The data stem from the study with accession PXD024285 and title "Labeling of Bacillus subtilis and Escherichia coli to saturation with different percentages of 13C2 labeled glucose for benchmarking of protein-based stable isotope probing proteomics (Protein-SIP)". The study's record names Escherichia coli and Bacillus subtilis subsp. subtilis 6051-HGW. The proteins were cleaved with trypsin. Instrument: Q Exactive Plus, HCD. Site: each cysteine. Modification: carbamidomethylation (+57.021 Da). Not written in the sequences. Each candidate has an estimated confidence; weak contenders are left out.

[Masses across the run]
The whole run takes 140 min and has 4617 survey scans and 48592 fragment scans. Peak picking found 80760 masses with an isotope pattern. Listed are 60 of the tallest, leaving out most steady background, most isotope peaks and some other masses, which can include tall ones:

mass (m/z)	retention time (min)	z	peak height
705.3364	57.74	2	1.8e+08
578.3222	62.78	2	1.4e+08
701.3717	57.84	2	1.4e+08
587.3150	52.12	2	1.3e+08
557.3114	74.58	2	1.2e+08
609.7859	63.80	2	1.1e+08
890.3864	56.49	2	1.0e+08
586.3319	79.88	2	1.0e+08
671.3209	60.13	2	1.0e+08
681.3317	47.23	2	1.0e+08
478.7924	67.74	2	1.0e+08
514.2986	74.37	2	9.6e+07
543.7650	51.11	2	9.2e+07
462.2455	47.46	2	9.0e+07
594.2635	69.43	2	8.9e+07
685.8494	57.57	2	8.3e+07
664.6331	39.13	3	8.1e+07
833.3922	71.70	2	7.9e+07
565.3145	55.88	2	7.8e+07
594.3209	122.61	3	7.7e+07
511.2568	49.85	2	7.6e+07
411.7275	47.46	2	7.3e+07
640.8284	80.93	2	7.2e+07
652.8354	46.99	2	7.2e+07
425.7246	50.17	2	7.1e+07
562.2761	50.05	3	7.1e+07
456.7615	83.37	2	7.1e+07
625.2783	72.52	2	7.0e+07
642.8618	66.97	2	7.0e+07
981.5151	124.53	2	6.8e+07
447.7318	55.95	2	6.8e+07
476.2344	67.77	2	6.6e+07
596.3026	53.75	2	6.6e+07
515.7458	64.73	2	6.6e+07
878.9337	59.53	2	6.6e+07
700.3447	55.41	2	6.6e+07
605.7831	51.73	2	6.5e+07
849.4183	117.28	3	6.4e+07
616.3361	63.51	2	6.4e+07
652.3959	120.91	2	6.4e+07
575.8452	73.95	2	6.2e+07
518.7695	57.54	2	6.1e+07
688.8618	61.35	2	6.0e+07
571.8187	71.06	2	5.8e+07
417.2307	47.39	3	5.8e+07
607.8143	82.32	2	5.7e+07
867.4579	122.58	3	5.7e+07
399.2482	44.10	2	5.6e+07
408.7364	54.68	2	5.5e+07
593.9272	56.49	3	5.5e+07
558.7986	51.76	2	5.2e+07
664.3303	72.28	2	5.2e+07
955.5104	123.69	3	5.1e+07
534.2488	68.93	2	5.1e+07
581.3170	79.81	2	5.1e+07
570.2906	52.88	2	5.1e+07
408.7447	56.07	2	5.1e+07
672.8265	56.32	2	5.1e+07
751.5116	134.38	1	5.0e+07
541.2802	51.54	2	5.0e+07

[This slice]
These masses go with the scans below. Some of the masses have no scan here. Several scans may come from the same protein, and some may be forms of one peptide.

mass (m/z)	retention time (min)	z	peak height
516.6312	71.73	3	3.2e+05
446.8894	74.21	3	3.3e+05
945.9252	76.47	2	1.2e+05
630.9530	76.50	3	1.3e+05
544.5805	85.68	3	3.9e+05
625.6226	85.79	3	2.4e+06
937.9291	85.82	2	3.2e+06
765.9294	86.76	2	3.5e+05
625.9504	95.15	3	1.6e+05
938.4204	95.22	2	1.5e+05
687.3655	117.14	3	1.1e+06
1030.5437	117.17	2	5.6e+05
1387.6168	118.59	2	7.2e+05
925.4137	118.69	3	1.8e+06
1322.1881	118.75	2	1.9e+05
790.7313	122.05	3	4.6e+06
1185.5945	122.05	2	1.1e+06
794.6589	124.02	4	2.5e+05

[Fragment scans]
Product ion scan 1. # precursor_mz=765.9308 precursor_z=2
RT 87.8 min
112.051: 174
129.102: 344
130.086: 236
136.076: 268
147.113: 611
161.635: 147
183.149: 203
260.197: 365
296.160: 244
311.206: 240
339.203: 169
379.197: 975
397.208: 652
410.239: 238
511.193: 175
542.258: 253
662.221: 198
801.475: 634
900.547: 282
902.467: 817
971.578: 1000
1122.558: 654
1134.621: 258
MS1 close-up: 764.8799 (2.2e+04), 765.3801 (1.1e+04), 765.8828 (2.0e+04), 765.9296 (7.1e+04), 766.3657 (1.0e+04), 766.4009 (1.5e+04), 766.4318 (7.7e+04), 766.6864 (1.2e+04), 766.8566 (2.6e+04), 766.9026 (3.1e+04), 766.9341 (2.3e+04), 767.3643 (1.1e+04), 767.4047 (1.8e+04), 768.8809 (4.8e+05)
Sequence: [-17.0265]-QALTYAVNKDAIIK
Conf.: very strong
Peak labels: 129.102: y_1-H2O; 130.086: y_1-NH3; 136.076: imm(Y); 147.113: y_1; 260.197: y_2; 296.160: b_3; 379.197: b_4-H2O; 397.208: b_4; 542.258: b_5-H2O; 801.475: y_7; 900.547: y_8; 971.578: y_9

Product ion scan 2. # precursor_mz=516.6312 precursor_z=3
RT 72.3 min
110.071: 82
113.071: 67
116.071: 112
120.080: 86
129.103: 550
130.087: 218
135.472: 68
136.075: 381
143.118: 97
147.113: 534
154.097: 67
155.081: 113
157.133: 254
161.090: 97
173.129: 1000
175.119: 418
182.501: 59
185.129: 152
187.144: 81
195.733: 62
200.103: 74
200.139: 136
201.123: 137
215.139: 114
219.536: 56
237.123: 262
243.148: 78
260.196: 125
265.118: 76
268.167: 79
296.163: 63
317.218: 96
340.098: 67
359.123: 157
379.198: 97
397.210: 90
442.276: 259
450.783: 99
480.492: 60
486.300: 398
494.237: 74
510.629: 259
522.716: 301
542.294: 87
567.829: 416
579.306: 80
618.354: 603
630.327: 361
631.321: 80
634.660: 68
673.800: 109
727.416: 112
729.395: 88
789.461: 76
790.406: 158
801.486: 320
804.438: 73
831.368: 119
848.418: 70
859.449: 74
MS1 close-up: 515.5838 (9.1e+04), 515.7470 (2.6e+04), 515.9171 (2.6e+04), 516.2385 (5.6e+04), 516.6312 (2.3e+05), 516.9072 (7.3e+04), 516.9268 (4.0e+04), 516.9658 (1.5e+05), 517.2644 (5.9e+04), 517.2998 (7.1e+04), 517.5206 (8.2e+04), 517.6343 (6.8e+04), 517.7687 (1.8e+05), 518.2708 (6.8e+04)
Relative to scan 1, this peptide measures about 17.02 Da heavier. Recurring here: that scan's y_1, y_2 and y_7.
Sequence: QALTYAVNKDAIIK
Conf.: very strong
Peak labels: 129.103: y_1-H2O; 130.087: y_1-NH3; 136.075: imm(Y); 147.113: y_1; 157.133: int. AL-CO; 185.129: int. AL; 187.144: y_3++; 200.103: b_2; 215.139: int. LT; 237.123: int. TY-CO; 260.196: y_2; 265.118: int. TY; 296.163: b_3-NH3; 397.210: b_4-NH3; 450.783: y_8++; 486.300: y_9++; 510.629: prec-H2O+++; 567.829: y_10++; 579.306: b_11-H2O++; 618.354: y_11++; 630.327: b_6-H2O; 631.321: b_6-NH3; 729.395: b_7-H2O; 801.486: y_7

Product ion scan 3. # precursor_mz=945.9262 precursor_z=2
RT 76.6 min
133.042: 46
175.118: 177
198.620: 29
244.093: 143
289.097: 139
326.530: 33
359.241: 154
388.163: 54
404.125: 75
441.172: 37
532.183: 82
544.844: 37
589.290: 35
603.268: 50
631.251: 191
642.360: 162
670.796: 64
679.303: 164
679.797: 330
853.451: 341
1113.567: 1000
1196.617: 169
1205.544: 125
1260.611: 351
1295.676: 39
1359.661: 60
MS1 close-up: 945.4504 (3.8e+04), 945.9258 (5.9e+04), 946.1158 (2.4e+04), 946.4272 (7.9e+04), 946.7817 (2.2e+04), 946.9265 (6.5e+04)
Sequence: NECQVM[+15.9949]PYPNPADIAR
Conf.: very strong
Peak labels: 133.042: imm(C(cam)); 175.118: y_1; 244.093: b_2; 289.097: int. CQ; 359.241: y_3; 388.163: int. CQV; 404.125: b_3; 532.183: b_4; 631.251: b_5; 642.360: y_6; 853.451: y_8; 1113.567: y_10; 1260.611: y_11; 1295.676: y_12-CH4SO; 1359.661: y_12

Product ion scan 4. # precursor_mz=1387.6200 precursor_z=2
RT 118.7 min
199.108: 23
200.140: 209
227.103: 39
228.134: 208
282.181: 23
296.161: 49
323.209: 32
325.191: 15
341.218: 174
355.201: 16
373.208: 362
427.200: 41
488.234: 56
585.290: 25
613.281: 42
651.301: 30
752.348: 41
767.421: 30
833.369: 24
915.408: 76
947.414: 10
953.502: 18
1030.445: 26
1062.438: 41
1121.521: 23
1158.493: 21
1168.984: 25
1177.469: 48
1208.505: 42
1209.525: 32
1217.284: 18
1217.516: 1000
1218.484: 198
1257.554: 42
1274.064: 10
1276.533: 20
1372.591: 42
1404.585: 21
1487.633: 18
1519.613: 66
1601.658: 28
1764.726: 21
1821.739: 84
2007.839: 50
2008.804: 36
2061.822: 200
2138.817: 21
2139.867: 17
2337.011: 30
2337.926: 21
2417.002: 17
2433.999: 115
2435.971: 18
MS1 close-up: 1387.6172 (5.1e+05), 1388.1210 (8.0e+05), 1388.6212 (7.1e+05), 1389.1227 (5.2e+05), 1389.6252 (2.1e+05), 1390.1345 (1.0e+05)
Sequence: NLIPPTMWGYNDDVQDYTYDPEK
Conf.: very strong
Peak labels: 199.108: int. PT; 200.140: a_2; 227.103: int. PE; 228.134: b_2; 296.161: int. PPT; 323.209: b_3-H2O; 341.218: b_3; 355.201: y_3-H2O; 373.208: y_3; 427.200: int. PPTM; 488.234: y_4; 613.281: int. PPTMW; 651.301: y_5; 752.348: y_6; 767.421: b_7; 915.408: y_7; 953.502: b_8; 1030.445: y_8; 1158.493: y_9; 1168.984: y_19++; 1208.505: y_20-H2O++; 1217.516: y_20++; 1257.554: y_10; 1274.064: y_21++; 1372.591: y_11; 1487.633: y_12; 1601.658: y_13; 1764.726: y_14; 1821.739: y_15; 2007.839: y_16; 2417.002: y_20-NH3; 2433.999: y_20

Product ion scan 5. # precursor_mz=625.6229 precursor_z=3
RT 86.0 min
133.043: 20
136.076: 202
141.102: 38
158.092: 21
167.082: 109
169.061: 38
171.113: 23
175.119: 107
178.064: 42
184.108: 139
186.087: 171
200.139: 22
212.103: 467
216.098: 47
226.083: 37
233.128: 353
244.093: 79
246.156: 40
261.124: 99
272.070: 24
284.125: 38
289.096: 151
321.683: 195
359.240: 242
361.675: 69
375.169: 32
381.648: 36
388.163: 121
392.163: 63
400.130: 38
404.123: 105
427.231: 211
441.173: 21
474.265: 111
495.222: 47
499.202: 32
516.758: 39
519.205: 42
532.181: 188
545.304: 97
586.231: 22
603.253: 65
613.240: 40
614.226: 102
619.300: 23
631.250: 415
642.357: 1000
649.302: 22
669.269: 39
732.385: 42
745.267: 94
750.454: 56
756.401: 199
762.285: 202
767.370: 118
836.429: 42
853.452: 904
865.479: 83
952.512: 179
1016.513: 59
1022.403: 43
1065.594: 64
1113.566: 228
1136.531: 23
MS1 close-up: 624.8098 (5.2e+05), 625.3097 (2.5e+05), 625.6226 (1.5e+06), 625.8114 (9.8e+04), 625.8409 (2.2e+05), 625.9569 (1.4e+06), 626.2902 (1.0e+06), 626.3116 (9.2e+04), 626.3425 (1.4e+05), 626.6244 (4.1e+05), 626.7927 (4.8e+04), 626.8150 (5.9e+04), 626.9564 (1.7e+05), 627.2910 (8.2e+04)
Against scan 3, the neutral mass is about 15.99 Da lighter. Shared peaks include that scan's b_3, b_4, b_5, y_1, y_3, y_6, y_8 and y_10.
Sequence: NECQVMPYPNPADIAR
Conf.: very strong
Peak labels: 133.043: imm(C(cam)); 136.076: imm(Y); 158.092: y_1-NH3; 175.119: y_1; 184.108: int. PN-CO; 212.103: int. PN; 216.098: a_2; 226.083: b_2-H2O; 233.128: int. PY-CO; 244.093: b_2; 246.156: y_2; 261.124: int. PY; 284.125: int. PAD; 289.096: int. CQ; 321.683: y_6++; 359.240: y_3; 388.163: int. CQV; 392.163: int. MPY; 404.123: b_3; 427.231: y_8++; 474.265: y_4; 495.222: int. PNPAD; 519.205: int. CQVM; 532.181: b_4; 545.304: y_5; 603.253: a_5; 613.240: b_5-H2O; 614.226: b_5-NH3; 631.250: b_5; 642.357: y_6; 745.267: b_6-NH3; 756.401: y_7; 762.285: b_6; 836.429: y_8-NH3; 853.452: y_8; 1016.513: y_9; 1022.403: b_8; 1113.566: y_10

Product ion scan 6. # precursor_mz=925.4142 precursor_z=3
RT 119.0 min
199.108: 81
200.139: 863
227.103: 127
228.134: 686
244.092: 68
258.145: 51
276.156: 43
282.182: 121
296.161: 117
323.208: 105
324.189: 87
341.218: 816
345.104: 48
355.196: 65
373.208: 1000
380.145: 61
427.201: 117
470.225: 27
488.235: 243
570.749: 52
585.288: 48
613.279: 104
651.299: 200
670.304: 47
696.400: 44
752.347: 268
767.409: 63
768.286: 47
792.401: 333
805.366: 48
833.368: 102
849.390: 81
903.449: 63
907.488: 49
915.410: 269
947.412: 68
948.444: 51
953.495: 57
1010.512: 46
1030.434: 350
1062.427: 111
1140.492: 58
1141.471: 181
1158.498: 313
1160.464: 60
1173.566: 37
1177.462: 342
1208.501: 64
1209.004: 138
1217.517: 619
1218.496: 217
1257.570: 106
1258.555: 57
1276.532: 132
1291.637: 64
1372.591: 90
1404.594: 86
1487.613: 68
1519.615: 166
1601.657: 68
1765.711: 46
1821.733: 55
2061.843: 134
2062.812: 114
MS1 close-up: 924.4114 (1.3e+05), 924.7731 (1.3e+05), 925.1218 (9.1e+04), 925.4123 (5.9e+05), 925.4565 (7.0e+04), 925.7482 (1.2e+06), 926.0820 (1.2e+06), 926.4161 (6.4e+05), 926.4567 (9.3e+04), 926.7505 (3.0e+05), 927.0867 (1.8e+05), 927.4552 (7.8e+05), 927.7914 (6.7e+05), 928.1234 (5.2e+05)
The same neutral mass as scan 4, in a different charge state and at about the same time. Shared peaks include that scan's y_8, y_9, y_10, y_11, y_12, y_13, y_15 and y_20++.
Sequence: NLIPPTMWGYNDDVQDYTYDPEK
Conf.: very strong
Peak labels: 199.108: int. PT; 200.139: a_2; 227.103: int. PE; 228.134: b_2; 244.092: int. QD; 258.145: y_2-H2O; 276.156: y_2; 296.161: int. PPT; 323.208: b_3-H2O; 324.189: b_3-NH3; 341.218: b_3; 345.104: int. NDD; 355.196: y_3-H2O; 373.208: y_3; 380.145: int. DYT; 427.201: int. PPTM; 470.225: y_4-H2O; 488.235: y_4; 570.749: y_9-H2O++; 613.279: int. PPTMW; 651.299: y_5; 670.304: int. PPTMWG; 752.347: y_6; 767.409: b_7; 915.410: y_7; 953.495: b_8; 1010.512: b_9; 1030.434: y_8; 1140.492: y_9-H2O; 1141.471: y_9-NH3; 1158.498: y_9; 1160.464: y_19-NH3++; 1173.566: b_10; 1208.501: y_20-H2O++; 1209.004: y_20-NH3++; 1217.517: y_20++; 1257.570: y_10; 1372.591: y_11; 1487.613: y_12; 1601.657: y_13; 1821.733: y_15

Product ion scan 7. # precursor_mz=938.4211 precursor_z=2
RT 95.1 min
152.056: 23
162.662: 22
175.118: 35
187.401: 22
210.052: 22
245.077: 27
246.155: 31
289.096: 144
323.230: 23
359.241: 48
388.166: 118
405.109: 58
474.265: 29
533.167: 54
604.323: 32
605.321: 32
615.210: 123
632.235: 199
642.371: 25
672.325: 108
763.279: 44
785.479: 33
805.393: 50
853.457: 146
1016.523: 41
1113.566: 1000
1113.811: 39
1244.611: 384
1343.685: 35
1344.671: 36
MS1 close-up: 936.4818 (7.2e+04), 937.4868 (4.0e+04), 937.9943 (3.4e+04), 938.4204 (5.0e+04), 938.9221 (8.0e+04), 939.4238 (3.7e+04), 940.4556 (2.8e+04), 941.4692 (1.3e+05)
Against scan 5, this peptide measures about 0.98 Da heavier. The peaks in common include that scan's y_1, y_2, y_3, y_4, y_8, y_9 and y_10. Moved by the same mass: scan 5's b_2 to 245.077, b_3 to 405.109, b_4 to 533.167, b_5 to 632.235, b_6 to 763.279.
Sequence: N[+0.9840]ECQVMPYPNPADIAR
Conf.: very strong
Peak labels: 175.118: y_1; 245.077: b_2; 246.155: y_2; 289.096: int. CQ; 359.241: y_3; 388.166: int. CQV; 405.109: b_3; 474.265: y_4; 533.167: b_4; 615.210: b_5-NH3; 632.235: b_5; 763.279: b_6; 853.457: y_8; 1016.523: y_9; 1113.566: y_10; 1244.611: y_11; 1343.685: y_12

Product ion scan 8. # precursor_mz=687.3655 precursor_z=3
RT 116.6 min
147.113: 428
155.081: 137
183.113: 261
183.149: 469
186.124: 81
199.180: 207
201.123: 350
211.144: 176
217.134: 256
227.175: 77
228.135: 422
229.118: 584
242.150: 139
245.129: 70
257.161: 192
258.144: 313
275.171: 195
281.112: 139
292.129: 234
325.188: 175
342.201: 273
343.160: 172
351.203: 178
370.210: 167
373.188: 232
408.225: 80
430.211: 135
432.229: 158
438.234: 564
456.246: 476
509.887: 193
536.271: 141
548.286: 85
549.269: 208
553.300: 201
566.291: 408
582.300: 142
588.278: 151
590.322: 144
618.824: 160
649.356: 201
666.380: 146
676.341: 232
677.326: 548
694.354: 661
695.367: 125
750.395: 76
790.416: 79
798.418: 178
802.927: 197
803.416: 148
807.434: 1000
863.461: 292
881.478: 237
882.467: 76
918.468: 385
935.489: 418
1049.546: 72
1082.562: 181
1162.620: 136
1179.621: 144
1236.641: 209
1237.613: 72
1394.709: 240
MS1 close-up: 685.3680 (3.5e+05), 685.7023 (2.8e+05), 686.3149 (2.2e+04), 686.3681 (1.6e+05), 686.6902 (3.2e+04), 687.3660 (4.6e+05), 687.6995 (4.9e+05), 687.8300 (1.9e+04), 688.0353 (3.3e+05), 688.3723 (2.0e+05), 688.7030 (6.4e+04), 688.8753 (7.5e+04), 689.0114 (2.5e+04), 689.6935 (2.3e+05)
Sequence: LDLNPIGTGPFQLQQYQK
Conf.: very strong
Peak labels: 147.113: y_1; 155.081: int. GP; 183.149: int. PI-CO; 201.123: a_2; 211.144: int. PI; 217.134: int. PF-CO; 228.135: int. LN; 229.118: b_2; 242.150: int. QL; 245.129: int. PF; 257.161: y_2-H2O; 258.144: y_2-NH3; 275.171: y_2; 292.129: int. QY; 325.188: int. LNP; 342.201: b_3; 343.160: int. DLN; 370.210: int. QLQ; 373.188: int. PFQ; 430.211: int. GPFQ; 438.234: y_3; 456.246: b_4; 536.271: b_5-NH3; 548.286: y_4-H2O; 549.269: y_4-NH3; 553.300: b_5; 566.291: y_4; 618.824: y_10++; 649.356: b_6-NH3; 666.380: b_6; 677.326: y_5-NH3; 694.354: y_5; 790.416: y_6-NH3; 802.927: y_14++; 807.434: y_6; 863.461: b_9-H2O; 881.478: b_9; 918.468: y_7-NH3; 935.489: y_7; 1082.562: y_8; 1179.621: y_9; 1236.641: y_10; 1394.709: y_12

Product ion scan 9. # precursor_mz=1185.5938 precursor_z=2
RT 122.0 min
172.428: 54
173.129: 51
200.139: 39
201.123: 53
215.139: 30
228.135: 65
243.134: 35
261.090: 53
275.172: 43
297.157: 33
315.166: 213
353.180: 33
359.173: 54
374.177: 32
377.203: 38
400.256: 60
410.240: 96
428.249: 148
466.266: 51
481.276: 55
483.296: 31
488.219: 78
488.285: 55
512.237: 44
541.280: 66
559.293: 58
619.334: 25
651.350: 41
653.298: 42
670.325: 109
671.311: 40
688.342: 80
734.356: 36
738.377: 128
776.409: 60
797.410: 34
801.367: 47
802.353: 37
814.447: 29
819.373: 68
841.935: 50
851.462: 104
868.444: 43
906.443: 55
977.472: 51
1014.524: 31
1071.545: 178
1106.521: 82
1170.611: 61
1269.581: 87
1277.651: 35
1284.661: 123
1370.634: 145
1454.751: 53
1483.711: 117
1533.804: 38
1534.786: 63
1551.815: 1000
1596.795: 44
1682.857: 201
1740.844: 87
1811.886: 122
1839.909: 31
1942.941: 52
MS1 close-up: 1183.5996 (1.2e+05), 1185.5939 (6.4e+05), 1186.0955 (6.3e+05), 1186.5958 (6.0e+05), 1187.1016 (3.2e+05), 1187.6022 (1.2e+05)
Sequence: SINLMEMPGLNVGYLSYNVQK
Conf.: very strong
Peak labels: 173.129: a_2; 200.139: int. IN-CO; 201.123: b_2; 228.135: int. IN; 261.090: int. ME; 275.172: y_2; 297.157: b_3-H2O; 315.166: b_3; 359.173: int. NLM; 374.177: int. LME; 400.256: a_4; 410.240: b_4-H2O; 428.249: b_4; 481.276: int. PGLNV; 488.219: int. NLME; 488.285: y_4; 541.280: b_5-H2O; 559.293: b_5; 651.350: y_5; 670.325: b_6-H2O; 671.311: b_6-NH3; 688.342: b_6; 738.377: y_6; 776.409: y_14++; 801.367: b_7-H2O; 802.353: b_7-NH3; 819.373: b_7; 841.935: y_15++; 851.462: y_7; 906.443: y_16++; 1014.524: y_8; 1071.545: y_9; 1170.611: y_10; 1284.661: y_11; 1454.751: y_13; 1533.804: y_14-H2O; 1534.786: y_14-NH3; 1551.815: y_14; 1682.857: y_15; 1811.886: y_16; 1942.941: y_17

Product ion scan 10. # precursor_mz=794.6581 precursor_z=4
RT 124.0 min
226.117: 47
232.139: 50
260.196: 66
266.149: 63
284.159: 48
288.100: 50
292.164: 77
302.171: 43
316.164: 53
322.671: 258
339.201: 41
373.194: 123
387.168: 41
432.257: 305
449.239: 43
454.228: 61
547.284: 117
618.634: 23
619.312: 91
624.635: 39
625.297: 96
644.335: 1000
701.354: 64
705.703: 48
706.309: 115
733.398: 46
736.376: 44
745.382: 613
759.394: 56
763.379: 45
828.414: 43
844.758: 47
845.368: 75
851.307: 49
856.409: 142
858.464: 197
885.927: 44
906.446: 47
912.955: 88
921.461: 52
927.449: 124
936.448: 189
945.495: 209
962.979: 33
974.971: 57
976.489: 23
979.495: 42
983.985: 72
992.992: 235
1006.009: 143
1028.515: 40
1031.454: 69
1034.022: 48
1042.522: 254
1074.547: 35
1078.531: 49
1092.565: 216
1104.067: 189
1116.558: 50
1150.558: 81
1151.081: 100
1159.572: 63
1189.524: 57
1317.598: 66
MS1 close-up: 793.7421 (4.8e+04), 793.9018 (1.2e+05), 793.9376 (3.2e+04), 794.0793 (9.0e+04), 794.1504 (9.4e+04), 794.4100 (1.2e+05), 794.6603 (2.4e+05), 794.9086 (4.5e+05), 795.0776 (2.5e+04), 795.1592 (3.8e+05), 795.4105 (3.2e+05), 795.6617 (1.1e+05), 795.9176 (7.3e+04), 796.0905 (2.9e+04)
Sequence: YKAFDGYWGTKPQIDTLVFSITPDASVR
Conf.: very strong
Peak labels: 226.117: int. PQ; 284.159: int. SIT-H2O; 292.164: b_2; 302.171: int. SIT; 322.671: y_6++; 339.201: int. PQI; 373.194: y_7++; 432.257: y_4; 449.239: int. FSIT; 454.228: int. PQID; 547.284: y_5; 624.635: b_16+++; 625.297: b_5; 644.335: y_6; 745.382: y_7; 828.414: b_14++; 844.758: b_22+++; 858.464: y_8; 885.927: b_15++; 927.449: b_16-H2O++; 936.448: b_16++; 945.495: y_9; 983.985: b_17-H2O++; 992.992: b_17++; 1031.454: b_8; 1034.022: b_18-NH3++; 1042.522: b_18++; 1074.547: y_10-H2O; 1092.565: y_10; 1150.558: b_20-H2O++; 1159.572: b_20++; 1189.524: b_10

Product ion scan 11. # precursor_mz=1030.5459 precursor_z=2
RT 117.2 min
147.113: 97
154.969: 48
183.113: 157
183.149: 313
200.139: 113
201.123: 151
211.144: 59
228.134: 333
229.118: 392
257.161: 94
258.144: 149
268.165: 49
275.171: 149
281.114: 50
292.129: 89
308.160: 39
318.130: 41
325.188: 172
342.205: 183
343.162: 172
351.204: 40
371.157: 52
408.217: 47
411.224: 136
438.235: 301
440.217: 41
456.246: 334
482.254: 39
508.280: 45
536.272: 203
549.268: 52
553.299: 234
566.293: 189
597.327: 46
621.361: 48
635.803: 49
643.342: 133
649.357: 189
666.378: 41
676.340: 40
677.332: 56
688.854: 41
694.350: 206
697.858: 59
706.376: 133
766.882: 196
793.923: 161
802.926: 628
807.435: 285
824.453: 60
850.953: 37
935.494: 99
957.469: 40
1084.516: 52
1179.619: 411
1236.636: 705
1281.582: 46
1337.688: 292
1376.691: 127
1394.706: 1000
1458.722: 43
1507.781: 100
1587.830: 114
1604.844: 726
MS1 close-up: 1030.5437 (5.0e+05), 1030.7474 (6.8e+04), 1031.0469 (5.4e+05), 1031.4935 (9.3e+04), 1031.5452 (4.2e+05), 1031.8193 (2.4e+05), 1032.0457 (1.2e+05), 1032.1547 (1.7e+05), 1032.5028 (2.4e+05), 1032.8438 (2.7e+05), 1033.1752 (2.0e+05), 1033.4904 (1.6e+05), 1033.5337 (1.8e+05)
The same neutral mass as scan 8, at another charge. Shared peaks include scan 8's y_4, y_5, y_6, y_7, y_9, y_10, y_12 and y_14++.
Sequence: LDLNPIGTGPFQLQQYQK
Conf.: very strong
Peak labels: 147.113: y_1; 183.149: int. PI-CO; 200.139: int. LN-CO; 201.123: a_2; 211.144: int. PI; 228.134: int. LN; 229.118: b_2; 257.161: y_2-H2O; 258.144: y_2-NH3; 268.165: int. PIG; 275.171: y_2; 292.129: int. QY; 325.188: int. LNP; 342.205: b_3; 343.162: int. DLN; 438.235: y_3; 440.217: int. DLNP; 456.246: b_4; 536.272: b_5-NH3; 549.268: y_4-NH3; 553.299: b_5; 566.293: y_4; 649.357: b_6-NH3; 666.378: b_6; 677.332: y_5-NH3; 688.854: y_12-H2O++; 694.350: y_5; 697.858: y_12++; 706.376: b_7-NH3; 793.923: y_14-H2O++; 802.926: y_14++; 807.435: y_6; 824.453: b_8; 935.494: y_7; 1179.619: y_9; 1236.636: y_10; 1337.688: y_11; 1376.691: y_12-H2O; 1394.706: y_12; 1507.781: y_13; 1587.830: y_14-NH3; 1604.844: y_14

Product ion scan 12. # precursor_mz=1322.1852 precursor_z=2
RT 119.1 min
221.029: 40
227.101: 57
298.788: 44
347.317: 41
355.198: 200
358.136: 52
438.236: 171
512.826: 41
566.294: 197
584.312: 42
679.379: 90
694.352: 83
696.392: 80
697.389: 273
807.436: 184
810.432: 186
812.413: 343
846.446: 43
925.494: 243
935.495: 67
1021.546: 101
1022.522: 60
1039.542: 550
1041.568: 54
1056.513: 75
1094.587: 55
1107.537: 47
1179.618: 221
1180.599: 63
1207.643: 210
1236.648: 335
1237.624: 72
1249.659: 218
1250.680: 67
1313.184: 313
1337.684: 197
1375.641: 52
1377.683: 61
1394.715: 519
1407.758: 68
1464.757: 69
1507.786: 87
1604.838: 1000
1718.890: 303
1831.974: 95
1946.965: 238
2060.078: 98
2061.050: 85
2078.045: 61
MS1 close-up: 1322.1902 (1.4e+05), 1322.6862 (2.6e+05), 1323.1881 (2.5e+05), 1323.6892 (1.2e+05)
Against scan 11, the neutral mass is about 583.28 Da heavier. Recurring here: that scan's y_6, y_7, y_9, y_10, y_11, y_12, y_13 and y_14. Moved by the same mass, divided by the ion's charge: scan 11's b_2 to 812.413 (b_8 here), b_3 to 925.494 (b_9 here), b_4 to 1039.542 (b_10 here), b_8 to 1407.758 (b_14 here), y_14++ to 1094.587 (y_19++ here).
Sequence: AGTPEKLDLNPIGTGPFQLQQYQK
Conf.: strong
Peak labels: 227.101: int. PE; 355.198: int. PEK; 438.236: y_3; 566.294: y_4; 584.312: b_6; 679.379: b_7-H2O; 694.352: y_5; 696.392: int. PEKLDL; 697.389: b_7; 807.436: y_6; 812.413: b_8; 846.446: b_17-NH3++; 925.494: b_9; 935.495: y_7; 1021.546: b_10-H2O; 1022.522: b_10-NH3; 1039.542: b_10; 1094.587: y_19++; 1179.618: y_9; 1207.643: y_21++; 1236.648: y_10; 1313.184: prec-H2O++; 1337.684: y_11; 1377.683: y_12-NH3; 1394.715: y_12; 1407.758: b_14; 1464.757: b_15; 1507.786: y_13; 1604.838: y_14; 1718.890: y_15; 1831.974: y_16; 2060.078: y_18; 2061.050: b_20-NH3

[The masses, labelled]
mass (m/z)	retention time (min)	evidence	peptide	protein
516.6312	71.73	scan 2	QALTYAVNKDAIIK	dppA
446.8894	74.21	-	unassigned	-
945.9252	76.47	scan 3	NECQVM[+15.9949]PYPNPADIAR	dppA
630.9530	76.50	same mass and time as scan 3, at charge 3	NECQVM[+15.9949]PYPNPADIAR	dppA
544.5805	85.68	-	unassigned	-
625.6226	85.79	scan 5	NECQVMPYPNPADIAR	dppA
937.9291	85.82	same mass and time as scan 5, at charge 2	NECQVMPYPNPADIAR	dppA
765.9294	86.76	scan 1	[-17.0265]-QALTYAVNKDAIIK	dppA
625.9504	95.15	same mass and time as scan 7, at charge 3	N[+0.9840]ECQVMPYPNPADIAR	dppA
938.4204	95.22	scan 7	N[+0.9840]ECQVMPYPNPADIAR	dppA
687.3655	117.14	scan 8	LDLNPIGTGPFQLQQYQK	dppA
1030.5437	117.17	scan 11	LDLNPIGTGPFQLQQYQK	dppA
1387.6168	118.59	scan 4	NLIPPTMWGYNDDVQDYTYDPEK	dppA
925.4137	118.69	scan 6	NLIPPTMWGYNDDVQDYTYDPEK	dppA
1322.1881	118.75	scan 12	AGTPEKLDLNPIGTGPFQLQQYQK	dppA
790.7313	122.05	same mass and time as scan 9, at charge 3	SINLMEMPGLNVGYLSYNVQK	dppA
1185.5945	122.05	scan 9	SINLMEMPGLNVGYLSYNVQK	dppA
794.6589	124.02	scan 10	YKAFDGYWGTKPQIDTLVFSITPDASVR	dppA

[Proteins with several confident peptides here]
- Scans 1, 2, 3, 4, 5, 6, 7, 8, 9, 10, 11 and 12: 7 peptides of Dipeptide-binding protein (dppA, P23847). These scans cover residues 197-220, 226-253, 260-275, 281-301, 311-324 and 336-358 of its 535 residues.